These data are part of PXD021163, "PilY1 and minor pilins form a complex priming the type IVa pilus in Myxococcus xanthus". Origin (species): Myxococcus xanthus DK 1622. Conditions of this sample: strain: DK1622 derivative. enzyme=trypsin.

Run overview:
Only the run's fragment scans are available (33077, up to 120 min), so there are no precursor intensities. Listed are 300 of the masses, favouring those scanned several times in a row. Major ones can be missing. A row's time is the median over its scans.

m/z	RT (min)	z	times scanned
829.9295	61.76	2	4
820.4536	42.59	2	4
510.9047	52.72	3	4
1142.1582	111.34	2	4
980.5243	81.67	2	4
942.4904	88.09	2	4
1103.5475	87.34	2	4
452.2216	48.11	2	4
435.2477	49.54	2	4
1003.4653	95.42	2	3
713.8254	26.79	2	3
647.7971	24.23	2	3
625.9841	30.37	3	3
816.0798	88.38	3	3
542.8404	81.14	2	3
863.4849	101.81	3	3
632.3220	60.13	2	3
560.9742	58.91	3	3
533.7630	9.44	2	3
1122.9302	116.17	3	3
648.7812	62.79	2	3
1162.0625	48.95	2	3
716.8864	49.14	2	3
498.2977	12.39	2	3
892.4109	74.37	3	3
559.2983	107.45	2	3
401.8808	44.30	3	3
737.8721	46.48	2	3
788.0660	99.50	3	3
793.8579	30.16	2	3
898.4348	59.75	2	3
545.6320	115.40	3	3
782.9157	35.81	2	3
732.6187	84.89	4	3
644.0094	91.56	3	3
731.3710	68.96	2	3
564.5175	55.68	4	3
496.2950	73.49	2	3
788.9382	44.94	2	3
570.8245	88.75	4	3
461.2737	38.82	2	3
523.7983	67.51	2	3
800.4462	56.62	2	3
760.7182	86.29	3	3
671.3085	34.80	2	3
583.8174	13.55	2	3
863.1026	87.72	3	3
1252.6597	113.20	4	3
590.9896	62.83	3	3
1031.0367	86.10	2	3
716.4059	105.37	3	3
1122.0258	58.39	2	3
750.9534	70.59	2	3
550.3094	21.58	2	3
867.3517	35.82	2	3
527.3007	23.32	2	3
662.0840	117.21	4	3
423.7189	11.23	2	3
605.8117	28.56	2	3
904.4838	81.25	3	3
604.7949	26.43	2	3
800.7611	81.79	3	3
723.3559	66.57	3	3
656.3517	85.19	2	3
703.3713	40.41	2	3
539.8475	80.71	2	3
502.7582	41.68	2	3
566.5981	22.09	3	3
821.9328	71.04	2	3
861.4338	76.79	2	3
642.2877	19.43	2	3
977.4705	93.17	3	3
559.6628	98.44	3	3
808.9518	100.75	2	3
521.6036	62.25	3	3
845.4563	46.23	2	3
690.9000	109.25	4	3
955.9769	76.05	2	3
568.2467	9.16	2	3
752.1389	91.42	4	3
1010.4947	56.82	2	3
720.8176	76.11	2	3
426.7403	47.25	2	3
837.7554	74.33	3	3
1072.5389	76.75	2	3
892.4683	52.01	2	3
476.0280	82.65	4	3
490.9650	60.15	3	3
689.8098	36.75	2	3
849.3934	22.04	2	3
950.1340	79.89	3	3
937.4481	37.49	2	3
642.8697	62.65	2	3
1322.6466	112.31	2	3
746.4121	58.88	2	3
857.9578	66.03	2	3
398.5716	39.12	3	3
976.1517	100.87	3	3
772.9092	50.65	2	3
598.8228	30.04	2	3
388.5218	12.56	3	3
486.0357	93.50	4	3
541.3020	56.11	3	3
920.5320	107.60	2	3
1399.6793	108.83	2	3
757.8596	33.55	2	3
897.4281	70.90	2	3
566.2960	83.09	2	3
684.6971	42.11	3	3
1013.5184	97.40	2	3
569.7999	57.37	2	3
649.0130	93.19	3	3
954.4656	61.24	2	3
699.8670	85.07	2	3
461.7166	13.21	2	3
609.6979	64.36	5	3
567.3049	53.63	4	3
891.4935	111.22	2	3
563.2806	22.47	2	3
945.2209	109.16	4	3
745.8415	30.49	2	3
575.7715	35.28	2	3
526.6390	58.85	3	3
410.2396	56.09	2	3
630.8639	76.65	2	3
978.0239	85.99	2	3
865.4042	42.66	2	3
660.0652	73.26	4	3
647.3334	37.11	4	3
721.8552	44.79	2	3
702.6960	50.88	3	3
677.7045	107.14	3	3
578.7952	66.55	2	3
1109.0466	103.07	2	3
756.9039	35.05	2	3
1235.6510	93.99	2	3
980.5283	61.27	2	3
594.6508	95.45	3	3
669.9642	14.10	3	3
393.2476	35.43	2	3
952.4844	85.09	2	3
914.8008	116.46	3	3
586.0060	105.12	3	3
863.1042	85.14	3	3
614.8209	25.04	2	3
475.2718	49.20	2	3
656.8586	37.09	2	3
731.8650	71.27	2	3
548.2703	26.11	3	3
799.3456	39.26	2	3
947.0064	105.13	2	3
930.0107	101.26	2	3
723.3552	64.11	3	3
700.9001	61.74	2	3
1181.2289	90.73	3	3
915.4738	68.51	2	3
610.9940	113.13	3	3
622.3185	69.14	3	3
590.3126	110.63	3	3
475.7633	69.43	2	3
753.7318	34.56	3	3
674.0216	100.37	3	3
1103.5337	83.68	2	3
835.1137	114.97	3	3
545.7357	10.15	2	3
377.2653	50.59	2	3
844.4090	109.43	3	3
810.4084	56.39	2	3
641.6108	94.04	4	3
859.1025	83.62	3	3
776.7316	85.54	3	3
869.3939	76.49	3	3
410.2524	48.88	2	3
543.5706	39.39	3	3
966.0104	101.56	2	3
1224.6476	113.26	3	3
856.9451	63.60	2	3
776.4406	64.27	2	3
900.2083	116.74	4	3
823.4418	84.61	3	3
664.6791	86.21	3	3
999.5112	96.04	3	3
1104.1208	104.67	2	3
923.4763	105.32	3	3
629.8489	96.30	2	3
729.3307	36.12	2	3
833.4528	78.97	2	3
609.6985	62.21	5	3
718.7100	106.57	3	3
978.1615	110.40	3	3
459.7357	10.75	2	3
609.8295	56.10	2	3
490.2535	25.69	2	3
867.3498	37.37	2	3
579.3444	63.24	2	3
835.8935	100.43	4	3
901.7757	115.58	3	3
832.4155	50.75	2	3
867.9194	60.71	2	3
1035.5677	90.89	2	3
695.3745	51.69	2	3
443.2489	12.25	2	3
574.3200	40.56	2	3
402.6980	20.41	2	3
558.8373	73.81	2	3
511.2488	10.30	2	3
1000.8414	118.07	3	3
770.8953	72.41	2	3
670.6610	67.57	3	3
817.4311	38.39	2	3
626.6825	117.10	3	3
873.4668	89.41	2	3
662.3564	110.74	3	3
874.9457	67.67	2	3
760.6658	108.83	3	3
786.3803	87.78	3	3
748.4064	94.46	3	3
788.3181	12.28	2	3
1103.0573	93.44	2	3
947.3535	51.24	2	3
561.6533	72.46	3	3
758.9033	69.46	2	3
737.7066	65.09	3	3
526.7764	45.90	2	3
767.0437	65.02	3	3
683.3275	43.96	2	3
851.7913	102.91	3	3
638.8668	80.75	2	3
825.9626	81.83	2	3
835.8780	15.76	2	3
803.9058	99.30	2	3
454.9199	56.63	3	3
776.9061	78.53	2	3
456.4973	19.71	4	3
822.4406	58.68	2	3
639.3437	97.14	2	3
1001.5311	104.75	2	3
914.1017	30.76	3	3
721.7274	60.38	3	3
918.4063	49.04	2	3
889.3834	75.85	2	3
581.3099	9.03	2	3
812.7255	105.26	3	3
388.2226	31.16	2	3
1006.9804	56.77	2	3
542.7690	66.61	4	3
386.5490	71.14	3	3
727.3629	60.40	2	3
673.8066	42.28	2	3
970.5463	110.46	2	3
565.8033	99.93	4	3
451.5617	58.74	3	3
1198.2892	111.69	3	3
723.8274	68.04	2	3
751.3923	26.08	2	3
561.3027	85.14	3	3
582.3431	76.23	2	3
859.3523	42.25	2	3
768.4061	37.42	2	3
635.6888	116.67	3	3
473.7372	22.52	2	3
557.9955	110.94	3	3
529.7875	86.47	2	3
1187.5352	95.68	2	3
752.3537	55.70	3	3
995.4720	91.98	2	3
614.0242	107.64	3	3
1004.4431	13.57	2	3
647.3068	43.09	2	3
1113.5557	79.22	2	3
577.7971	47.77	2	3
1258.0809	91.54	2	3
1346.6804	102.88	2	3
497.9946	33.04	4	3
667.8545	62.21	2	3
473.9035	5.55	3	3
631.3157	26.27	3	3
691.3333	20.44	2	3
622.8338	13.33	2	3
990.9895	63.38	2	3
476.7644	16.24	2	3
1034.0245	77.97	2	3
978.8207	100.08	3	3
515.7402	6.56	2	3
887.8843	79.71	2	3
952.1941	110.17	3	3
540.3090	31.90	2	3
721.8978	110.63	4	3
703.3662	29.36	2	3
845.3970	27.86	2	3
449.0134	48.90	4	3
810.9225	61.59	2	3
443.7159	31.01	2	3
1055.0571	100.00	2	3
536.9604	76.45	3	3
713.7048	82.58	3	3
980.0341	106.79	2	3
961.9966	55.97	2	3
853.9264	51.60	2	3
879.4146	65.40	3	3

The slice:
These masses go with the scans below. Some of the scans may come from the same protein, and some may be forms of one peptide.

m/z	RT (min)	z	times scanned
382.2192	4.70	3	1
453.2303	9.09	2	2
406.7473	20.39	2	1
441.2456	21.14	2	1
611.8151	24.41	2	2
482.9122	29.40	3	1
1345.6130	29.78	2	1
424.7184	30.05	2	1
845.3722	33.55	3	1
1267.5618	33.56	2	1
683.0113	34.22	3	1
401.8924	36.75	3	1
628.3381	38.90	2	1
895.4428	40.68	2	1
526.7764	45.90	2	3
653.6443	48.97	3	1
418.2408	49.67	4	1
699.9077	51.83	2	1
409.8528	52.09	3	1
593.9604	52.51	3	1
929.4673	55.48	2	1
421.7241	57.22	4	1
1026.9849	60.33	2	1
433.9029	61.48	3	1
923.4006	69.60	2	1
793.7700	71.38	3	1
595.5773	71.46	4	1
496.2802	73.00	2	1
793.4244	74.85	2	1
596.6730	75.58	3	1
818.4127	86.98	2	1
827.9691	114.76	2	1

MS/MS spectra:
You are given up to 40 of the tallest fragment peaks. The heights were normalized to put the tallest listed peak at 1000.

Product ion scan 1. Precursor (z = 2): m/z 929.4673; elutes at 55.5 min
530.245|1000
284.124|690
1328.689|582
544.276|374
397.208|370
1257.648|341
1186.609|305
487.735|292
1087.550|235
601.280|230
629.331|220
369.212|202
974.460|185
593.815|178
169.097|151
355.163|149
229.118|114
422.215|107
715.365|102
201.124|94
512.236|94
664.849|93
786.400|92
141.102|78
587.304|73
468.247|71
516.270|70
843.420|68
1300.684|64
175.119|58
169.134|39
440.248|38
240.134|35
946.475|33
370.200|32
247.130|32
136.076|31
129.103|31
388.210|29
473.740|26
Assignment: HLHQAQAGMLVAAPADLD
Conf.: 0.99
From: Putative septation protein SpoVG (spoVG, Q1D295)
Assigned peaks:
141.102 int AP-28
169.097 int AP
229.118 y2-18
240.134 int AAP
247.130 y2
284.124 int PAD
355.163 int APAD
370.200 b3-18
388.210 b3
397.208 int PADL
487.735 b9^2+
512.236 y5-18
516.270 b4
530.245 y5
544.276 b10^2+
587.304 b5
593.815 b11^2+
601.280 y6
629.331 b12^2+
664.849 b13^2+
715.365 b6
786.400 b7
843.420 b8
974.460 b9
1087.550 b10
1186.609 b11
1257.648 b12
1328.689 b13

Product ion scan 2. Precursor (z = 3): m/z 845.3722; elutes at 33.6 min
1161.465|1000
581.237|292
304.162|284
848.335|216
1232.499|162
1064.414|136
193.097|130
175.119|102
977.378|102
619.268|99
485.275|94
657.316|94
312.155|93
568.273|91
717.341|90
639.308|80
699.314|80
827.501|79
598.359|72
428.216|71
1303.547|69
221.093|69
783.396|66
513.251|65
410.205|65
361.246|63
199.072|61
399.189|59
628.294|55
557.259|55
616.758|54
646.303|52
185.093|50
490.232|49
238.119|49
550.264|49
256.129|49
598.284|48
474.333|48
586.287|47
Assignment: ESLSSAAAPASATSAAPSEGGDEADER
Conf.: 0.90
From: MaoC domain protein (MXAN_4672, Q1D3D5)
Assigned peaks:
175.119 y1
185.093 int PS
199.072 b2-18
238.119 int PAS-18
256.129 int PAS
304.162 y2
312.155 b3-18
399.189 b4-18
428.216 int PASAT
557.259 b6-18
581.237 y11^2+
616.758 y12^2+
619.268 y5
628.294 b7-18
646.303 b7
717.341 b8
848.335 y8
977.378 y9
1064.414 y10
1161.465 y11
1232.499 y12
1303.547 y13

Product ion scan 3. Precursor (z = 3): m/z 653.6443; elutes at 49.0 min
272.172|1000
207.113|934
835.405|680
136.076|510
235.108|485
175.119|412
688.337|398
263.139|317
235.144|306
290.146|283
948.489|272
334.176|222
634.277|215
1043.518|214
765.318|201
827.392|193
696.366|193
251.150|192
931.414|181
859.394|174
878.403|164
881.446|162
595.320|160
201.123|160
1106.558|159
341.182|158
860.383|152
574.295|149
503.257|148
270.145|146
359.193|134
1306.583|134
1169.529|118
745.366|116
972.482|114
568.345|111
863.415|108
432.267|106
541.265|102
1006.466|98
Assignment: SFAPHLHYQLMTQDDR
Conf.: 0.99
From: M23 peptidase domain protein (MXAN_3554, Q1D6H6)
Assigned peaks:
136.076 imm(Y)
175.119 y1
207.113 a2
235.108 b2
251.150 int HL
290.146 y2
541.265 b9^2+
634.277 y5
765.318 y6
827.392 y13^2+
878.403 y7
1006.466 y8
1169.529 y9
1306.583 y10

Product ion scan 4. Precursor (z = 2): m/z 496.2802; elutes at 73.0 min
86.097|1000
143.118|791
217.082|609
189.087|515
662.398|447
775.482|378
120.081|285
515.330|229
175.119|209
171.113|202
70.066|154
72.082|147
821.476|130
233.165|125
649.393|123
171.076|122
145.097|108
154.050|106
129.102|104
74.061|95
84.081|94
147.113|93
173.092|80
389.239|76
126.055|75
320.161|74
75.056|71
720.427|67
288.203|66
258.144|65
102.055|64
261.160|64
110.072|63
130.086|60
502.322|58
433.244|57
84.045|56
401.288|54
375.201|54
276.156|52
Assignment: SELFNLIR
Conf.: 0.99
From: Methyltransferase type 12 domain-containing protein (MXAN_4620, Q1D3I5)
Assigned peaks:
84.045 imm(E-18)
86.097 imm(L/I)
102.055 imm(E)
120.081 imm(F)
175.119 y1
189.087 a2
217.082 b2
233.165 int LF-28
261.160 int LF
288.203 y2
375.201 int LFN
401.288 y3
515.330 y4
662.398 y5
775.482 y6
Looks chimeric with: GITAFLLEK, 2+, precursor 496.29. Ions: y1 147.113, b2 171.113, y2 276.156, y3 389.239, y4 502.322, y5 649.393, y6 720.427, y7 821.476

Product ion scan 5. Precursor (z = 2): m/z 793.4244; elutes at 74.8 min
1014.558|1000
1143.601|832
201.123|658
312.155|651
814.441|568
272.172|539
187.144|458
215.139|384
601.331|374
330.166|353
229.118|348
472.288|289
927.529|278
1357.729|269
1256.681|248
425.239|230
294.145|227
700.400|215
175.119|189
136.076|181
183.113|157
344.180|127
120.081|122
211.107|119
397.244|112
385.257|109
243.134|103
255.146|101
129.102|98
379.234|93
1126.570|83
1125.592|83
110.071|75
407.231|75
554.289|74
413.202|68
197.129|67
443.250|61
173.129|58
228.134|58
Assignment: EVTLESLNVESLPR
Conf.: 0.99
From: Methyltransferase type 12 domain-containing protein (MXAN_4620, Q1D3I5)
Assigned peaks:
175.119 y1
187.144 int TL-28
197.129 int TL-18
201.123 a2
211.107 b2-18
215.139 int TL
228.134 int LN
229.118 b2
243.134 int LE
255.146 y2-17
272.172 y2
312.155 b3-18
330.166 b3
344.180 int TLE
385.257 y3
425.239 b4-18
443.250 b4
472.288 y4
601.331 y5
700.400 y6
814.441 y7
927.529 y8
1014.558 y9
1125.592 y10-18
1126.570 y10-17
1143.601 y10
1256.681 y11
1357.729 y12

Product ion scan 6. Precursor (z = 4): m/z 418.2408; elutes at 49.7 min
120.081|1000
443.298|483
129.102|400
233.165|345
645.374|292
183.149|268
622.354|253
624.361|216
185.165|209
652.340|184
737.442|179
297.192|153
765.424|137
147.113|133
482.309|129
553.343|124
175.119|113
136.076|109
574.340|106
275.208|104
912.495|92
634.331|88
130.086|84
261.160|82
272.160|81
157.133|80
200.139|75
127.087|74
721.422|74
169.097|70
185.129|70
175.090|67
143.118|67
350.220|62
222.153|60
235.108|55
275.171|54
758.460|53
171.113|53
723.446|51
Assignment: VIHGSTGLFIAMPAKK
Conf.: 0.99
From: Putative septation protein SpoVG (spoVG, Q1D295)
Assigned peaks:
120.081 imm(F)
129.102 y1-18
130.086 y1-17
143.118 int GL-28
147.113 y1
157.133 int IA-28
169.097 int PA
171.113 int GL
185.129 int IA
185.165 a2
200.139 int AK
222.153 y4^2+
233.165 int LF-28
261.160 int LF
272.160 int TGL
275.208 y2
297.192 int PAK
350.220 b3
443.298 y4
574.340 y5
634.331 b7-18
645.374 y6
652.340 b7
758.460 y7
765.424 b8
912.495 b9

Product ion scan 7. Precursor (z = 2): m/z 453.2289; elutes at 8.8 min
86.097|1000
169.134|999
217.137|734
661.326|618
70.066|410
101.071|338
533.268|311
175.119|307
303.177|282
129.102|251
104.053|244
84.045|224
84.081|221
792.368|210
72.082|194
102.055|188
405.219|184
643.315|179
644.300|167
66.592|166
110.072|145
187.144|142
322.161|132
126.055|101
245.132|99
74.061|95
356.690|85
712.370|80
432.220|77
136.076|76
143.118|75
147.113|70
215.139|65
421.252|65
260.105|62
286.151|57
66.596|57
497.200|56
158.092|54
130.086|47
Assignment: LMQTEQR
Conf.: 0.99
From: Methyltransferase type 12 domain-containing protein (MXAN_4620, Q1D3I5)
Assigned peaks:
74.061 imm(T)
84.045 imm(E-18)
86.097 imm(L/I)
101.071 imm(Q)
102.055 imm(E)
104.053 imm(M)
158.092 y1-17
175.119 y1
217.137 a2
245.132 b2
260.105 int MQ
286.151 y2-17
303.177 y2
322.161 y5-18^2+
432.220 y3
533.268 y4
643.315 y5-18
644.300 y5-17
661.326 y5
792.368 y6

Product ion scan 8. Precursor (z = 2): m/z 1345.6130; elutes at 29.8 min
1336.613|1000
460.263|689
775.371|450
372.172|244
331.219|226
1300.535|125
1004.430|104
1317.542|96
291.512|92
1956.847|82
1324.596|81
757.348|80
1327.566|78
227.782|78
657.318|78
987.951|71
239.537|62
Assignment: ESLSSAAAPASATSAAPSEGGDEADERR
Conf.: 0.60
From: MaoC domain protein (MXAN_4672, Q1D3D5), if the peptide is right
Assigned peaks:
331.219 y2
460.263 y3
757.348 y6-18
775.371 y6
1004.430 y9
1300.535 y12-17
1317.542 y12
1336.613 precursor-18^2+
1956.847 y20-17

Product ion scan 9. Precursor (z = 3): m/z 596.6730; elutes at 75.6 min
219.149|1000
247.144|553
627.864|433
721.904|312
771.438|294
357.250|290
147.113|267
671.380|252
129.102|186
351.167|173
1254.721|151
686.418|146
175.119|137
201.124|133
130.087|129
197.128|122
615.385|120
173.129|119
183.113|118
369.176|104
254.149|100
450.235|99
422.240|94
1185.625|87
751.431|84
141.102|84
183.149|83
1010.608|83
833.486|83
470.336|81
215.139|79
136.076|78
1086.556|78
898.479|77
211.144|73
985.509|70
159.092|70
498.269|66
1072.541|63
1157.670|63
Assignment: VFVTSPFSARPELPLK
Conf.: 0.99
From: Methyltransferase type 12 domain-containing protein (MXAN_4620, Q1D3I5)
Assigned peaks:
129.102 y1-18
130.087 y1-17
147.113 y1
173.129 int VT-28
183.113 int VT-18
183.149 int LP-28
201.124 int VT
211.144 int LP
219.149 a2
247.144 b2
357.250 y3
470.336 y4
627.864 y11^2+
671.380 y12^2+
721.904 y13^2+
771.438 y14^2+
1010.608 y9
1157.670 y10
1254.721 y11

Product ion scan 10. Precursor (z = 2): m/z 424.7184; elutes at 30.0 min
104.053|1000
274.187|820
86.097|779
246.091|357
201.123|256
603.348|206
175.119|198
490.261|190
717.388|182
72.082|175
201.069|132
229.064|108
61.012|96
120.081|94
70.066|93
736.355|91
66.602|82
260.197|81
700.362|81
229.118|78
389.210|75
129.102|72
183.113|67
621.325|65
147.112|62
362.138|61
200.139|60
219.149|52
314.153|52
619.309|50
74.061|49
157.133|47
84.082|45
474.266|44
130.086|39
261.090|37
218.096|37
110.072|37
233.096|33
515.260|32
Assignment: MNITDVR
Conf.: 0.99
From: Putative septation protein SpoVG (spoVG, Q1D295)
Assigned peaks:
72.082 imm(V)
74.061 imm(T)
86.097 imm(L/I)
104.053 imm(M)
175.119 y1
218.096 a2
229.064 b2-17
246.091 b2
274.187 y2
389.210 y3
490.261 y4
603.348 y5
700.362 y6-17
717.388 y6

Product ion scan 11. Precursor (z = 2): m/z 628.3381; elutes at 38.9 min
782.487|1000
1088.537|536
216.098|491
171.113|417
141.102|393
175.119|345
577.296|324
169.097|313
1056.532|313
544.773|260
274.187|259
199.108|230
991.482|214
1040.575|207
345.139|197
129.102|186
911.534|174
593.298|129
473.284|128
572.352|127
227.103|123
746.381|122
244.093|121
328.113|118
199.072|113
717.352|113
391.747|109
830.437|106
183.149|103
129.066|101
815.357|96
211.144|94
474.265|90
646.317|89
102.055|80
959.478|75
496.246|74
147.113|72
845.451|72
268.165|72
Assignment: TNEEPLVQAVR
Conf.: 0.99
From: M23 peptidase domain protein (MXAN_3554, Q1D6H6)
Assigned peaks:
102.055 imm(E)
175.119 y1
199.072 b2-17
216.098 b2
274.187 y2
328.113 b3-17
345.139 b3
391.747 y7^2+
473.284 y4
572.352 y5
782.487 y7
911.534 y8
1040.575 y9

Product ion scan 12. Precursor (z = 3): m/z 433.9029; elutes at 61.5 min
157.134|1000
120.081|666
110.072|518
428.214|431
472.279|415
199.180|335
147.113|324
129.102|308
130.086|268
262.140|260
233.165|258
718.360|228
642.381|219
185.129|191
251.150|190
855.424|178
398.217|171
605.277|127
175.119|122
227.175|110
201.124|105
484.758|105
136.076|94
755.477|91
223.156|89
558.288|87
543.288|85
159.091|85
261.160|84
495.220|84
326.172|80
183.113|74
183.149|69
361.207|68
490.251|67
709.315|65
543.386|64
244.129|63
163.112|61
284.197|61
Assignment: ALFLHLDEVDK
Conf.: 0.99
From: M23 peptidase domain protein (MXAN_3554, Q1D6H6)
Assigned peaks:
110.072 imm(H)
120.081 imm(F)
129.102 y1-18
130.086 y1-17
147.113 y1
157.134 a2
185.129 b2
223.156 int LH-28
233.165 int LF-28
244.129 y2-18
251.150 int LH
261.160 int LF
262.140 y2
361.207 y3
398.217 int FLH
428.214 y7^2+
484.758 y8^2+
490.251 y4
495.220 int HLDE
558.288 y9^2+
605.277 y5
718.360 y6
855.424 y7

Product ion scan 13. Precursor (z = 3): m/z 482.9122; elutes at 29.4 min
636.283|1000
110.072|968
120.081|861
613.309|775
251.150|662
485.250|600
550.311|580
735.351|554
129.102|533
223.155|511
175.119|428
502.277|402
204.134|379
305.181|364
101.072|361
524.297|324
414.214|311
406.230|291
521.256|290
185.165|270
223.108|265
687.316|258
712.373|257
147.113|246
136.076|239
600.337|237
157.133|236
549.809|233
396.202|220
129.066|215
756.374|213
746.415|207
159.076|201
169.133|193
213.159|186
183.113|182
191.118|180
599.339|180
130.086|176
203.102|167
Assignment: HIYAQVVDDTTGK
Conf.: 0.99
From: Large ribosomal subunit protein uL18 (rplR, Q1D759)
Assigned peaks:
101.072 imm(Q)
110.072 imm(H)
129.102 y1-18
130.086 y1-17
136.076 imm(Y)
147.113 y1
159.076 int TG
203.102 int TT
204.134 y2
223.155 a2
251.150 b2
305.181 y3
396.202 b3-18
406.230 y4
414.214 b3
485.250 b4
521.256 y5
613.309 b5
636.283 y6
712.373 b6
735.351 y7

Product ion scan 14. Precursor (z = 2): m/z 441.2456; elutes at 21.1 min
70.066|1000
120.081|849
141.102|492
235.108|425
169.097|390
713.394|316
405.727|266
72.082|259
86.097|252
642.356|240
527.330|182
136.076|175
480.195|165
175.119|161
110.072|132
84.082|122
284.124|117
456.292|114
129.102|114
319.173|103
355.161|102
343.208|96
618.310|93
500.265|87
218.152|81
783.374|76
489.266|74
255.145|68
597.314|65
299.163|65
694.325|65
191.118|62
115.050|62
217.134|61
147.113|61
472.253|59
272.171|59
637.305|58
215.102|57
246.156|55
Assignment: APADALAPR
Conf.: 0.99
From: Methyltransferase type 12 domain-containing protein (MXAN_4620, Q1D3I5)
Assigned peaks:
70.066 imm(P)
86.097 imm(L/I)
141.102 a2
169.097 b2
175.119 y1
255.145 y2-17
272.171 y2
284.124 int PAD
343.208 y3
355.161 b4
405.727 y8^2+
456.292 y4
527.330 y5
642.356 y6
713.394 y7

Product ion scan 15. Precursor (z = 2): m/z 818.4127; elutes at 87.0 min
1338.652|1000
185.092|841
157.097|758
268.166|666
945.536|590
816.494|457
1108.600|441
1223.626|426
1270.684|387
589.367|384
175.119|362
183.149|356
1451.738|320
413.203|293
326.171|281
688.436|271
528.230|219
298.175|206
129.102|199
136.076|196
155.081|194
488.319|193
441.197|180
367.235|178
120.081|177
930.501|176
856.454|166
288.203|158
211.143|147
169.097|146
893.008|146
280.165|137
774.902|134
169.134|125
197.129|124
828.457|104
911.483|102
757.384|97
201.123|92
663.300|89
Assignment: SPIDDYEQVTSLLR
Conf.: 0.99
From: M23 peptidase domain protein (MXAN_3554, Q1D6H6)
Assigned peaks:
136.076 imm(Y)
157.097 a2
175.119 y1
183.149 int PI-28
185.092 b2
201.123 int VT
211.143 int PI
280.165 b3-18
288.203 y2
298.175 b3
326.171 int PID
413.203 b4
441.197 int PIDD
488.319 y4
528.230 b5
589.367 y5
688.436 y6
774.902 y13^2+
816.494 y7
945.536 y8
1108.600 y9
1223.626 y10
1338.652 y11
1451.738 y12

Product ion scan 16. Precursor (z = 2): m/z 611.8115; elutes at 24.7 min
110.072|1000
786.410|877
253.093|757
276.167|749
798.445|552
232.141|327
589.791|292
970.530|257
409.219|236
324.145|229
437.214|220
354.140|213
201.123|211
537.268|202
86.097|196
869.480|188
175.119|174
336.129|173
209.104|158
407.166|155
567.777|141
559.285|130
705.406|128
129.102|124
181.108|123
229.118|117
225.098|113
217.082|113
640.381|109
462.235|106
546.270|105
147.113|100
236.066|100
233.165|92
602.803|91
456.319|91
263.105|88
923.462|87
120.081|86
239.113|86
Assignment: DIAHPLNADTR
Conf.: 0.90
From: Putative septation protein SpoVG (spoVG, Q1D295)
Assigned peaks:
86.097 imm(L/I)
110.072 imm(H)
175.119 y1
181.108 int AH-28
201.123 a2
209.104 int AH
217.082 int DT
229.118 b2
276.167 y2
409.219 a4
437.214 b4
462.235 y4
602.803 precursor-18^2+
786.410 y7
923.462 y8
Looks chimeric with: DHTAPVALADGR, 2+, precursor 611.81. Ions: y2 232.141, b2 253.093, b3 354.140, y8 798.445, y9 869.480, y10 970.530

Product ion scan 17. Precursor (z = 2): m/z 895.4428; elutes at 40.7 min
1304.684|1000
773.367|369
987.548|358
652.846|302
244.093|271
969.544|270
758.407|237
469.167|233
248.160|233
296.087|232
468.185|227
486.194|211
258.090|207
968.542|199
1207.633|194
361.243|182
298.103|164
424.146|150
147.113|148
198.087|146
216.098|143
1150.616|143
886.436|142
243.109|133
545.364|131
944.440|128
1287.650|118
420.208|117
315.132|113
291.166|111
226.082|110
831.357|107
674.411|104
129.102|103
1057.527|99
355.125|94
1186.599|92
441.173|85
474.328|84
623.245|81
Assignment: QDAGNPGYGQQEALLTK
Conf.: 0.99
From: Methyltransferase type 12 domain-containing protein (MXAN_4620, Q1D3I5)
Assigned peaks:
129.102 y1-18
147.113 y1
216.098 a2
226.082 b2-18
243.109 int AGN
244.093 b2
248.160 y2
298.103 b3-17
315.132 b3
355.125 b4-17
361.243 y3
468.185 b5-18
469.167 b5-17
474.328 y4
486.194 b5
545.364 y5
623.245 b7-17
652.846 y12^2+
674.411 y6
886.436 precursor-18^2+
969.544 y9-18
987.548 y9
1150.616 y10
1207.633 y11
1287.650 y12-17
1304.684 y12
Looks chimeric with: NEPC[Carbamidomethyl]TGC[Carbamidomethyl]PLPAAVESGK, 2+, precursor 893.91. Ions: y3 291.166, y4 420.208, y8 758.407, y10 968.542

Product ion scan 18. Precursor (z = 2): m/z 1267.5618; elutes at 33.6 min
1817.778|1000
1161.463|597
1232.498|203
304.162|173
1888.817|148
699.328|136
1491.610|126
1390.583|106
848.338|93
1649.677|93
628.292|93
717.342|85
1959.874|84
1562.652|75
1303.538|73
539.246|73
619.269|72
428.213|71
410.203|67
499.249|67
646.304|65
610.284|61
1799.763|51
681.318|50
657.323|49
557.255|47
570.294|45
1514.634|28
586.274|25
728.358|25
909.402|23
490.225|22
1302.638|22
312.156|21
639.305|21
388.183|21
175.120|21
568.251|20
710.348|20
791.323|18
Same neutral mass as scan 2, at another charge and at about the same time. The peaks in common include scan 2's b8, y1, y2, y5, y8, y11, y12 and y13.
Assignment: ESLSSAAAPASATSAAPSEGGDEADER
Conf.: 0.99
From: MaoC domain protein (MXAN_4672, Q1D3D5)
Assigned peaks:
175.120 y1
304.162 y2
312.156 b3-18
428.213 int PASAT
490.225 y4
557.255 b6-18
619.269 y5
628.292 b7-18
646.304 b7
699.328 b8-18
717.342 b8
791.323 y7
848.338 y8
909.402 y19^2+
1161.463 y11
1232.498 y12
1303.538 y13
1390.583 y14
1491.610 y15
1562.652 y16
1649.677 y17
1799.763 y19-18
1817.778 y19
1888.817 y20
1959.874 y21

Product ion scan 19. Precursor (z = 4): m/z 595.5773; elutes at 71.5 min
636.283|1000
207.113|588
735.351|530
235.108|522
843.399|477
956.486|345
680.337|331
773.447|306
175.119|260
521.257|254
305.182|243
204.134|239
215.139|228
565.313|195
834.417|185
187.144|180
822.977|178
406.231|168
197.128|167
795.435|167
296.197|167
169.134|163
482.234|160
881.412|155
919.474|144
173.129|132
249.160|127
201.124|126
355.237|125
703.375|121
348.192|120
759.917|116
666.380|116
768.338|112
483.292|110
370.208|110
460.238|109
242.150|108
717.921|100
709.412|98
Against scan 13, this peptide measures about 932.57 Da heavier. The peaks in common include scan 13's y2, y3, y4, y5, y6 and y7.
Assignment: LTVYKSLKHIYAQVVDDTTGK
Conf.: 0.90
From: Large ribosomal subunit protein uL18 (rplR, Q1D759)
Assigned peaks:
173.129 int TV-28
187.144 a2
197.128 b2-18
201.124 int TV
204.134 y2
215.139 b2
296.197 b3-18
305.182 y3
406.231 y4
521.257 y5
636.283 y6
709.412 b12^2+
735.351 y7
773.447 b13^2+
822.977 b14^2+
834.417 y8
Looks chimeric with: SFLYDAFTAR, 2+, precursor 595.80. Ions: y1 175.119, b2 235.108, b3 348.192, y5 565.313, y6 680.337, y7 843.399, y8 956.486

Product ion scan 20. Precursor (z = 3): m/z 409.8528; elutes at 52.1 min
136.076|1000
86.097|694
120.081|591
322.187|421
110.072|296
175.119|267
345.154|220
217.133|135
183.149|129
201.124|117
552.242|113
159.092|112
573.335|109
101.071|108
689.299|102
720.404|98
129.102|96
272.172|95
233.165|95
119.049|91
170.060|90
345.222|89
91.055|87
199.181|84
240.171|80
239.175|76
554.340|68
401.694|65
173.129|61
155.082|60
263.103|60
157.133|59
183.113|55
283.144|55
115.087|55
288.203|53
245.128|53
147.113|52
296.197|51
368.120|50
Assignment: YFDLHDDFR
Conf.: 0.99
From: Immunity MXAN-0049 protein domain-containing protein (MXAN_6544, Q1CY57)
Assigned peaks:
86.097 imm(L/I)
110.072 imm(H)
120.081 imm(F)
136.076 imm(Y)
175.119 y1
263.103 int FD
283.144 a2
322.187 y2
345.154 y5^2+
368.120 int HDD
401.694 y6^2+
552.242 y4
689.299 y5

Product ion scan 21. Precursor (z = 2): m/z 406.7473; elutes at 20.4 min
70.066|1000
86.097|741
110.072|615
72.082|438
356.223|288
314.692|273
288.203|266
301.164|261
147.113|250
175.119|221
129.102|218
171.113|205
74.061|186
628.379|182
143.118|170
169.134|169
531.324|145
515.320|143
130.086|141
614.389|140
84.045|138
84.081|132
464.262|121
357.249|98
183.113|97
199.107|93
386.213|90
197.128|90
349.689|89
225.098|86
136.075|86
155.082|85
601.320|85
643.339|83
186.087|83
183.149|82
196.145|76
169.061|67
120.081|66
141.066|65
Assignment: TPVGTPIK
Conf.: 0.99
From: M23 peptidase domain protein (MXAN_3554, Q1D6H6)
Assigned peaks:
70.066 imm(P)
72.082 imm(V)
74.061 a1
84.081 imm(K-17)
86.097 imm(L/I)
129.102 y1-18
130.086 y1-17
147.113 y1
169.134 int PV-28
171.113 a2
197.128 int PV
199.107 b2
356.223 y7^2+
357.249 y3
515.320 y5
614.389 y6

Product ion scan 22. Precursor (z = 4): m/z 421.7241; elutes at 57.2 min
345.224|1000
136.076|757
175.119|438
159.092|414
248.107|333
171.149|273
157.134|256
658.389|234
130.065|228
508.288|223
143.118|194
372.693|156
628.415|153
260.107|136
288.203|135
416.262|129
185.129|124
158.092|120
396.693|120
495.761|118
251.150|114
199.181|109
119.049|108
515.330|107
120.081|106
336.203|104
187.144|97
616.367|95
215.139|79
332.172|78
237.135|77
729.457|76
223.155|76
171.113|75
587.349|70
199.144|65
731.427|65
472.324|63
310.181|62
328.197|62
Assignment: VVHLFHQEWYGIR
Conf.: 0.99
From: Methyltransferase type 12 domain-containing protein (MXAN_4620, Q1D3I5)
Assigned peaks:
120.081 imm(F)
136.076 imm(Y)
143.118 int GI-28
158.092 y1-17
159.092 imm(W)
171.113 int GI
171.149 a2
175.119 y1
199.144 b2
223.155 int HL-28
237.135 int VH
251.150 int HL
288.203 y2
328.197 y3-17
336.203 b3
345.224 y3
495.761 b8^2+
508.288 y4
Looks chimeric with: LTLVGALR, 2+, precursor 421.78. Ions: b2 215.139, y4 416.262, y5 515.330, y6 628.415, y7 729.457

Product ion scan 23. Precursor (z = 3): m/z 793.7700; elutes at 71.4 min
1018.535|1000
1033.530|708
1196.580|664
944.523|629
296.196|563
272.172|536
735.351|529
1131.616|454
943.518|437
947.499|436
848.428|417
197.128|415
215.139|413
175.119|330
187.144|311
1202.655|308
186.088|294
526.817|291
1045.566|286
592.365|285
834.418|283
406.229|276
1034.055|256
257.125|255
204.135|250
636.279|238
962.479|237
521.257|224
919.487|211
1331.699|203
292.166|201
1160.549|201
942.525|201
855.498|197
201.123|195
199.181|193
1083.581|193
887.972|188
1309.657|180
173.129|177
The same neutral mass as scan 19, in a different charge state and at about the same time. The peaks in common include that scan's b2, y2, y4, y5, y6, y7 and y8.
Assignment: LTVYKSLKHIYAQVVDDTTGK
Conf.: 0.99
From: Large ribosomal subunit protein uL18 (rplR, Q1D759)
Assigned peaks:
173.129 int TV-28
187.144 a2
197.128 b2-18
201.123 int TV
204.135 y2
215.139 b2
292.166 int YK
296.196 b3-18
406.229 y4
521.257 y5
526.817 b9-18^2+
592.365 b10^2+
636.279 y6
735.351 y7
834.418 y8
887.972 y16^2+
962.479 y9
1196.580 y11
1309.657 y12
Looks chimeric with: GQAEAIAVNLEVMSR, 2+, precursor 794.41. Ions: y1 175.119, b2 186.088, b3 257.125, y7 848.428, y8 947.499, y9 1018.535, y10 1131.616, y11 1202.655, y12 1331.699

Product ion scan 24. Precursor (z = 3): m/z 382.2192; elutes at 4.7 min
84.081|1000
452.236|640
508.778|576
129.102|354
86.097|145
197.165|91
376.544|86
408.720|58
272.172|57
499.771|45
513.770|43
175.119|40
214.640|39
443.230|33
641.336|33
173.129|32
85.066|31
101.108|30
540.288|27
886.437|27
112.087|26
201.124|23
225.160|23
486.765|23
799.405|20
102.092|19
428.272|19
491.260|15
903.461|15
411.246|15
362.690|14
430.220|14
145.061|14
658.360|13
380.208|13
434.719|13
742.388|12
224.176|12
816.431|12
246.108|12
Assignment: KLSGTTERPR
Conf.: 0.99
From: Large ribosomal subunit protein uL18 (rplR, Q1D759)
Assigned peaks:
84.081 imm(K-17)
86.097 imm(L/I)
101.108 a1
112.087 imm(R-17)
145.061 int SG
173.129 int LS-28
175.119 y1
201.124 int LS
214.640 y3^2+
224.176 b2-18
225.160 b2-17
246.108 int SGT
272.172 y2
376.544 precursor-17^3+
380.208 y6^2+
408.720 y7^2+
411.246 y3-17
428.272 y3
443.230 y8-18^2+
452.236 y8^2+
499.771 y9-18^2+
508.778 y9^2+
540.288 y4-17
641.336 y5-17
658.360 y5
742.388 y6-17
799.405 y7-17
816.431 y7
886.437 y8-17
903.461 y8

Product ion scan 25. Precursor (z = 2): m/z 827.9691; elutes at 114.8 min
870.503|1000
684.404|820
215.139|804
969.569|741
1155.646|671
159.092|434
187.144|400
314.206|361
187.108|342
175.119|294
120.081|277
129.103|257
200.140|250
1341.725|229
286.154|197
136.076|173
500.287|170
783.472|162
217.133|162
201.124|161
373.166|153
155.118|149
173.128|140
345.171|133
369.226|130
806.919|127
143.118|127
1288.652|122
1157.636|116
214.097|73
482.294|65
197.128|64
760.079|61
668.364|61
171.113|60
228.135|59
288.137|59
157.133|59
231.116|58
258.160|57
Assignment: TLVWWVSVPGEILR
Conf.: 0.99
From: M23 peptidase domain protein (MXAN_3554, Q1D6H6)
Assigned peaks:
159.092 imm(W)
175.119 y1
187.108 int VS
187.144 a2
197.128 b2-18
215.139 b2
258.160 int VW-28
286.154 int VW
314.206 b3
345.171 int WW-28
373.166 int WW
500.287 b4
684.404 y6
783.472 y7
870.503 y8
969.569 y9
1155.646 y10
1341.725 y11

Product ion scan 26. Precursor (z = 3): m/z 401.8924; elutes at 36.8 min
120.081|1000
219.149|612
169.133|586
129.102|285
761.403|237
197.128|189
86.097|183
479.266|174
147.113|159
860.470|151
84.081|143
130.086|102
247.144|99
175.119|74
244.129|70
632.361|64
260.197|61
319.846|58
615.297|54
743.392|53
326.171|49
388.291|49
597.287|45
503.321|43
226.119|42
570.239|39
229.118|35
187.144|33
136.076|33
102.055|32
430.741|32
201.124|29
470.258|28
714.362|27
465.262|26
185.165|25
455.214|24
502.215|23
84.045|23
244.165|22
Assignment: VFPVEEDKLK
Conf.: 0.99
From: Putative septation protein SpoVG (spoVG, Q1D295)
Assigned peaks:
84.045 imm(E-18)
84.081 imm(K-17)
86.097 imm(L/I)
102.055 imm(E)
120.081 imm(F)
129.102 y1-18
130.086 y1-17
147.113 y1
169.133 int PV-28
197.128 int PV
201.124 int VE-28
219.149 a2
229.118 int VE
244.129 int DK
247.144 b2
260.197 y2
319.846 y8^3+
326.171 int PVE
388.291 y3
430.741 y7^2+
455.214 int PVEE
470.258 y8-18^2+
479.266 y8^2+
502.215 int EEDK
503.321 y4
570.239 int PVEED
632.361 y5
743.392 y6-18
761.403 y6
860.470 y7

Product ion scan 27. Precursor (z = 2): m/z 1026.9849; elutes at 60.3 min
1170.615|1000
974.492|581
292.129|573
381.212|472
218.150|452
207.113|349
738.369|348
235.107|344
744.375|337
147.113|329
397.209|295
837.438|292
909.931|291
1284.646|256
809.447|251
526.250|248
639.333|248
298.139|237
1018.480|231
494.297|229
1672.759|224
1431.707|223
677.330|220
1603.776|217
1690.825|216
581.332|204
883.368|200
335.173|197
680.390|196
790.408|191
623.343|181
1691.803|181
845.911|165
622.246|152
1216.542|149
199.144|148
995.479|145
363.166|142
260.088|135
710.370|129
Assignment: YAGASGDFNPVHVDELYAK
Conf.: 0.99
From: MaoC domain protein (MXAN_4672, Q1D3D5)
Assigned peaks:
147.113 y1
207.113 a2
218.150 y2
235.107 b2
260.088 int SGD
292.129 b3
335.173 a4
363.166 b4
381.212 y3
494.297 y4
622.246 b7
623.343 y5
677.330 int PVHVDE
738.369 y6
837.438 y7
845.911 y15^2+
883.368 b9
909.931 y17^2+
974.492 y8
1018.480 precursor-17^2+
1170.615 y10
1216.542 b12
1284.646 y11
1431.707 y12
1603.776 y14
1672.759 b16
1690.825 y15

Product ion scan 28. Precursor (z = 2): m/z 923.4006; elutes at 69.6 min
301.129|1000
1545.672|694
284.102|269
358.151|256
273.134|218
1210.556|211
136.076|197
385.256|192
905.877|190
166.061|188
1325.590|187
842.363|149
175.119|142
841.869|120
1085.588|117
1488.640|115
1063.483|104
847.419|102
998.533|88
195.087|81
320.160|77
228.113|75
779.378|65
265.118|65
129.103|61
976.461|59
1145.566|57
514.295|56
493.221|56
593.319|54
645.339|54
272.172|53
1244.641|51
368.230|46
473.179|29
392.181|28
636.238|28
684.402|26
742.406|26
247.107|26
Assignment: YHGYDFSEAMMEPLR
Conf.: 0.99
From: Methyltransferase type 12 domain-containing protein (MXAN_4620, Q1D3I5)
Assigned peaks:
136.076 imm(Y)
175.119 y1
195.087 int HG
273.134 a2
301.129 b2
358.151 b3
368.230 y3-17
385.256 y3
473.179 int HGYD
514.295 y4
636.238 b5
645.339 y5
841.869 y14^2+
847.419 y7
976.461 y8
1063.483 y9
1210.556 y10
1325.590 y11
1488.640 y12
1545.672 y13

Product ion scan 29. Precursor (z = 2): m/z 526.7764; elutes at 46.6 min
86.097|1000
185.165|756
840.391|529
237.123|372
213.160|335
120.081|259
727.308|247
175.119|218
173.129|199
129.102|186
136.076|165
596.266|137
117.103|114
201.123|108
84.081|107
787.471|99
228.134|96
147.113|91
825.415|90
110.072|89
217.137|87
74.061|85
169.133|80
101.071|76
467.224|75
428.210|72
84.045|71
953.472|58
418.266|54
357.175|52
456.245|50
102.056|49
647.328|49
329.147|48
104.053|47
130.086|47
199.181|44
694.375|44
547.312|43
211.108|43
Assignment: VILMEYER
Conf.: 0.99
From: Putative septation protein SpoVG (spoVG, Q1D295)
Assigned peaks:
84.045 imm(E-18)
86.097 imm(L/I)
102.056 imm(E)
104.053 imm(M)
136.076 imm(Y)
175.119 y1
185.165 a2
213.160 b2
467.224 y3
596.266 y4
727.308 y5
840.391 y6
953.472 y7

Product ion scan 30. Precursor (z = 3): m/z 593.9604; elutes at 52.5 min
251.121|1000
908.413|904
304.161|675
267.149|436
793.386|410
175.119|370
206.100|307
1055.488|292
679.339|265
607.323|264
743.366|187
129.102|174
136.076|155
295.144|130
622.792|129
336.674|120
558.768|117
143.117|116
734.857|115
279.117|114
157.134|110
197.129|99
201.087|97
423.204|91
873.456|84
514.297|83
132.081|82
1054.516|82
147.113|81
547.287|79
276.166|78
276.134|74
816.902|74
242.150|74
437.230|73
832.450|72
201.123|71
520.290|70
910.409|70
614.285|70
Assignment: FFQLQSVEEPRDER
Conf.: 0.99
From: Methyltransferase type 12 domain-containing protein (MXAN_4620, Q1D3I5)
Assigned peaks:
175.119 y1
267.149 a2
295.144 b2
304.161 y2
336.674 y5^2+
423.204 b3
558.768 y9^2+
614.285 y10-17^2+
622.792 y10^2+
679.339 y11^2+
734.857 y12-17^2+
743.366 y12^2+
816.902 y13^2+
Looks chimeric with: MFDGESMLTR, 2+, precursor 593.77. Ions: y2 276.166, b2 279.117, y4 520.290, y5 607.323, y7 793.386, y8 908.413, y9 1055.488

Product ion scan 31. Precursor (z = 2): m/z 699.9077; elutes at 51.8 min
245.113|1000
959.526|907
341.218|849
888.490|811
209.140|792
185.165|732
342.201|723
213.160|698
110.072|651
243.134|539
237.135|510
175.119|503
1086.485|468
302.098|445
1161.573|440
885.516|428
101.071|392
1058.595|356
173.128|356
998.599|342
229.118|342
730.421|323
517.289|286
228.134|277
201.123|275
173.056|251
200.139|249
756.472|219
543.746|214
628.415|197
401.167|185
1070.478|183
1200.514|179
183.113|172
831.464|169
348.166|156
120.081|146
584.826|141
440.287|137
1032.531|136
Assignment: LVQVAGTGSLGQIR
Conf.: 0.99
From: Methyltransferase type 12 domain-containing protein (MXAN_4620, Q1D3I5)
Assigned peaks:
101.071 imm(Q)
175.119 y1
185.165 a2
213.160 b2
228.134 int VAG
341.218 b3
440.287 b4
584.826 y12-18^2+
730.421 y7
831.464 y8
888.490 y9
959.526 y10
1058.595 y11

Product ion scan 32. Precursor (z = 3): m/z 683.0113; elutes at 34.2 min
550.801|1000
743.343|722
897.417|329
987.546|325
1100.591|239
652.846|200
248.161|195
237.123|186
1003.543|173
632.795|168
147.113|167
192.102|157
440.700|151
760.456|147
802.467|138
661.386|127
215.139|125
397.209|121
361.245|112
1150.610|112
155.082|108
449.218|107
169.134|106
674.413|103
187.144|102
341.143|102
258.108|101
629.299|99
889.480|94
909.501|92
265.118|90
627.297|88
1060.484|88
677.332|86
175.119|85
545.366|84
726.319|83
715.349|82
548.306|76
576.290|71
Relative to scan 17, this peptide measures about 257.14 Da heavier. Shared peaks include scan 17's y1, y2, y3, y5, y6, y9, y10 and y12^2+. Shifted by that mass: scan 17's b5 to 743.343 (b7 here).
Assignment: TRQDAGNPGYGQQEALLTK
Conf.: 0.99
From: Methyltransferase type 12 domain-containing protein (MXAN_4620, Q1D3I5)
Assigned peaks:
147.113 y1
155.082 int PG
187.144 int LT-28
215.139 int LT
248.161 y2
258.108 int QE
361.245 y3
440.700 b9-17^2+
545.366 y5
629.299 b6
652.846 y12^2+
674.413 y6
677.332 precursor-17^3+
715.349 a7
726.319 b7-17
743.343 b7
802.467 y7
897.417 b9
987.546 y9
1060.484 b10
1150.610 y10
Looks chimeric with: YTPDQVLVTSGGK, 2+, precursor 682.86. Ions: b2 265.118, y6 548.306, y7 661.386, y8 760.456, y10 1003.543, y11 1100.591

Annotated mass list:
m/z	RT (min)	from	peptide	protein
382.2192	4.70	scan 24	KLSGTTERPR	rplR
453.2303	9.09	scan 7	LMQTEQR	Methyltransferase type 12 domain-containing protein (Q1D3I5)
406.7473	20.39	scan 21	TPVGTPIK	M23 peptidase domain protein (Q1D6H6)
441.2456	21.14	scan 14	APADALAPR	Methyltransferase type 12 domain-containing protein (Q1D3I5)
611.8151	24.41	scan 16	DIAHPLNADTR	spoVG
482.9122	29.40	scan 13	HIYAQVVDDTTGK	rplR
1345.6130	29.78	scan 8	ESLSSAAAPASATSAAPSEGGDEADERR (uncertain)	MaoC domain protein (Q1D3D5), if the peptide is right
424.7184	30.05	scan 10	MNITDVR	spoVG
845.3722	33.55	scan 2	ESLSSAAAPASATSAAPSEGGDEADER	MaoC domain protein (Q1D3D5)
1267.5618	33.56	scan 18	ESLSSAAAPASATSAAPSEGGDEADER	MaoC domain protein (Q1D3D5)
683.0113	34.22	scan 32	TRQDAGNPGYGQQEALLTK	Methyltransferase type 12 domain-containing protein (Q1D3I5)
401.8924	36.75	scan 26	VFPVEEDKLK	spoVG
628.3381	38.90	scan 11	TNEEPLVQAVR	M23 peptidase domain protein (Q1D6H6)
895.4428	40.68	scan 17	QDAGNPGYGQQEALLTK	Methyltransferase type 12 domain-containing protein (Q1D3I5)
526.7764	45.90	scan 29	VILMEYER	spoVG
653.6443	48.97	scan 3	SFAPHLHYQLMTQDDR	M23 peptidase domain protein (Q1D6H6)
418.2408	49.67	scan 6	VIHGSTGLFIAMPAKK	spoVG
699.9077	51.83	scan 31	LVQVAGTGSLGQIR	Methyltransferase type 12 domain-containing protein (Q1D3I5)
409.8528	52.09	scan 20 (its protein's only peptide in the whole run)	YFDLHDDFR	Immunity MXAN-0049 protein domain-containing protein (Q1CY57) (rests on one peptide)
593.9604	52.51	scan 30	FFQLQSVEEPRDER	Methyltransferase type 12 domain-containing protein (Q1D3I5)
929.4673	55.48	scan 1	HLHQAQAGMLVAAPADLD	spoVG
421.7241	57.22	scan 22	VVHLFHQEWYGIR	Methyltransferase type 12 domain-containing protein (Q1D3I5)
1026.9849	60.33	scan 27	YAGASGDFNPVHVDELYAK	MaoC domain protein (Q1D3D5)
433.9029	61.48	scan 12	ALFLHLDEVDK	M23 peptidase domain protein (Q1D6H6)
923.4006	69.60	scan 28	YHGYDFSEAMMEPLR	Methyltransferase type 12 domain-containing protein (Q1D3I5)
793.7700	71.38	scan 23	LTVYKSLKHIYAQVVDDTTGK	rplR
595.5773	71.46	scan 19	LTVYKSLKHIYAQVVDDTTGK	rplR
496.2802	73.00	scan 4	SELFNLIR	Methyltransferase type 12 domain-containing protein (Q1D3I5)
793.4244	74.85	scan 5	EVTLESLNVESLPR	Methyltransferase type 12 domain-containing protein (Q1D3I5)
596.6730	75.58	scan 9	VFVTSPFSARPELPLK	Methyltransferase type 12 domain-containing protein (Q1D3I5)
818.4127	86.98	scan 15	SPIDDYEQVTSLLR	M23 peptidase domain protein (Q1D6H6)
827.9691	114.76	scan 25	TLVWWVSVPGEILR	M23 peptidase domain protein (Q1D6H6)

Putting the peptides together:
- Scans 1, 6, 10, 16, 26 and 29: 6 peptides of Putative septation protein SpoVG (spoVG, Q1D295). These scans cover residues 1-17, 35-50, 58-68 and 74-99 of its 99 residues.
- Scans 2, 18 and 27: 2 peptides of MaoC domain protein (MXAN_4672, Q1D3D5). These scans cover residues 34-52 and 165-191 of its 221 residues. Scan 8 may belong here too.
- Scans 3, 11, 12, 15, 21 and 25: 6 peptides of M23 peptidase domain protein (MXAN_3554, Q1D6H6). These scans cover residues 158-171, 183-193, 233-246, 258-265, 298-308 and 331-346 of its 388 residues.
- Scans 4, 5, 7, 9, 14, 17, 22, 28, 30, 31 and 32: 11 peptides of Methyltransferase type 12 domain-containing protein (MXAN_4620, Q1D3I5). These scans cover residues 86-111, 141-155, 279-292, 294-307, 370-378, 408-420, 589-604, 616-623 and 669-682 of its 724 residues.
- Scans 13, 19, 23 and 24: 3 peptides of Large ribosomal subunit protein uL18 (rplR, Q1D759). These scans cover residues 18-48 of its 118 residues.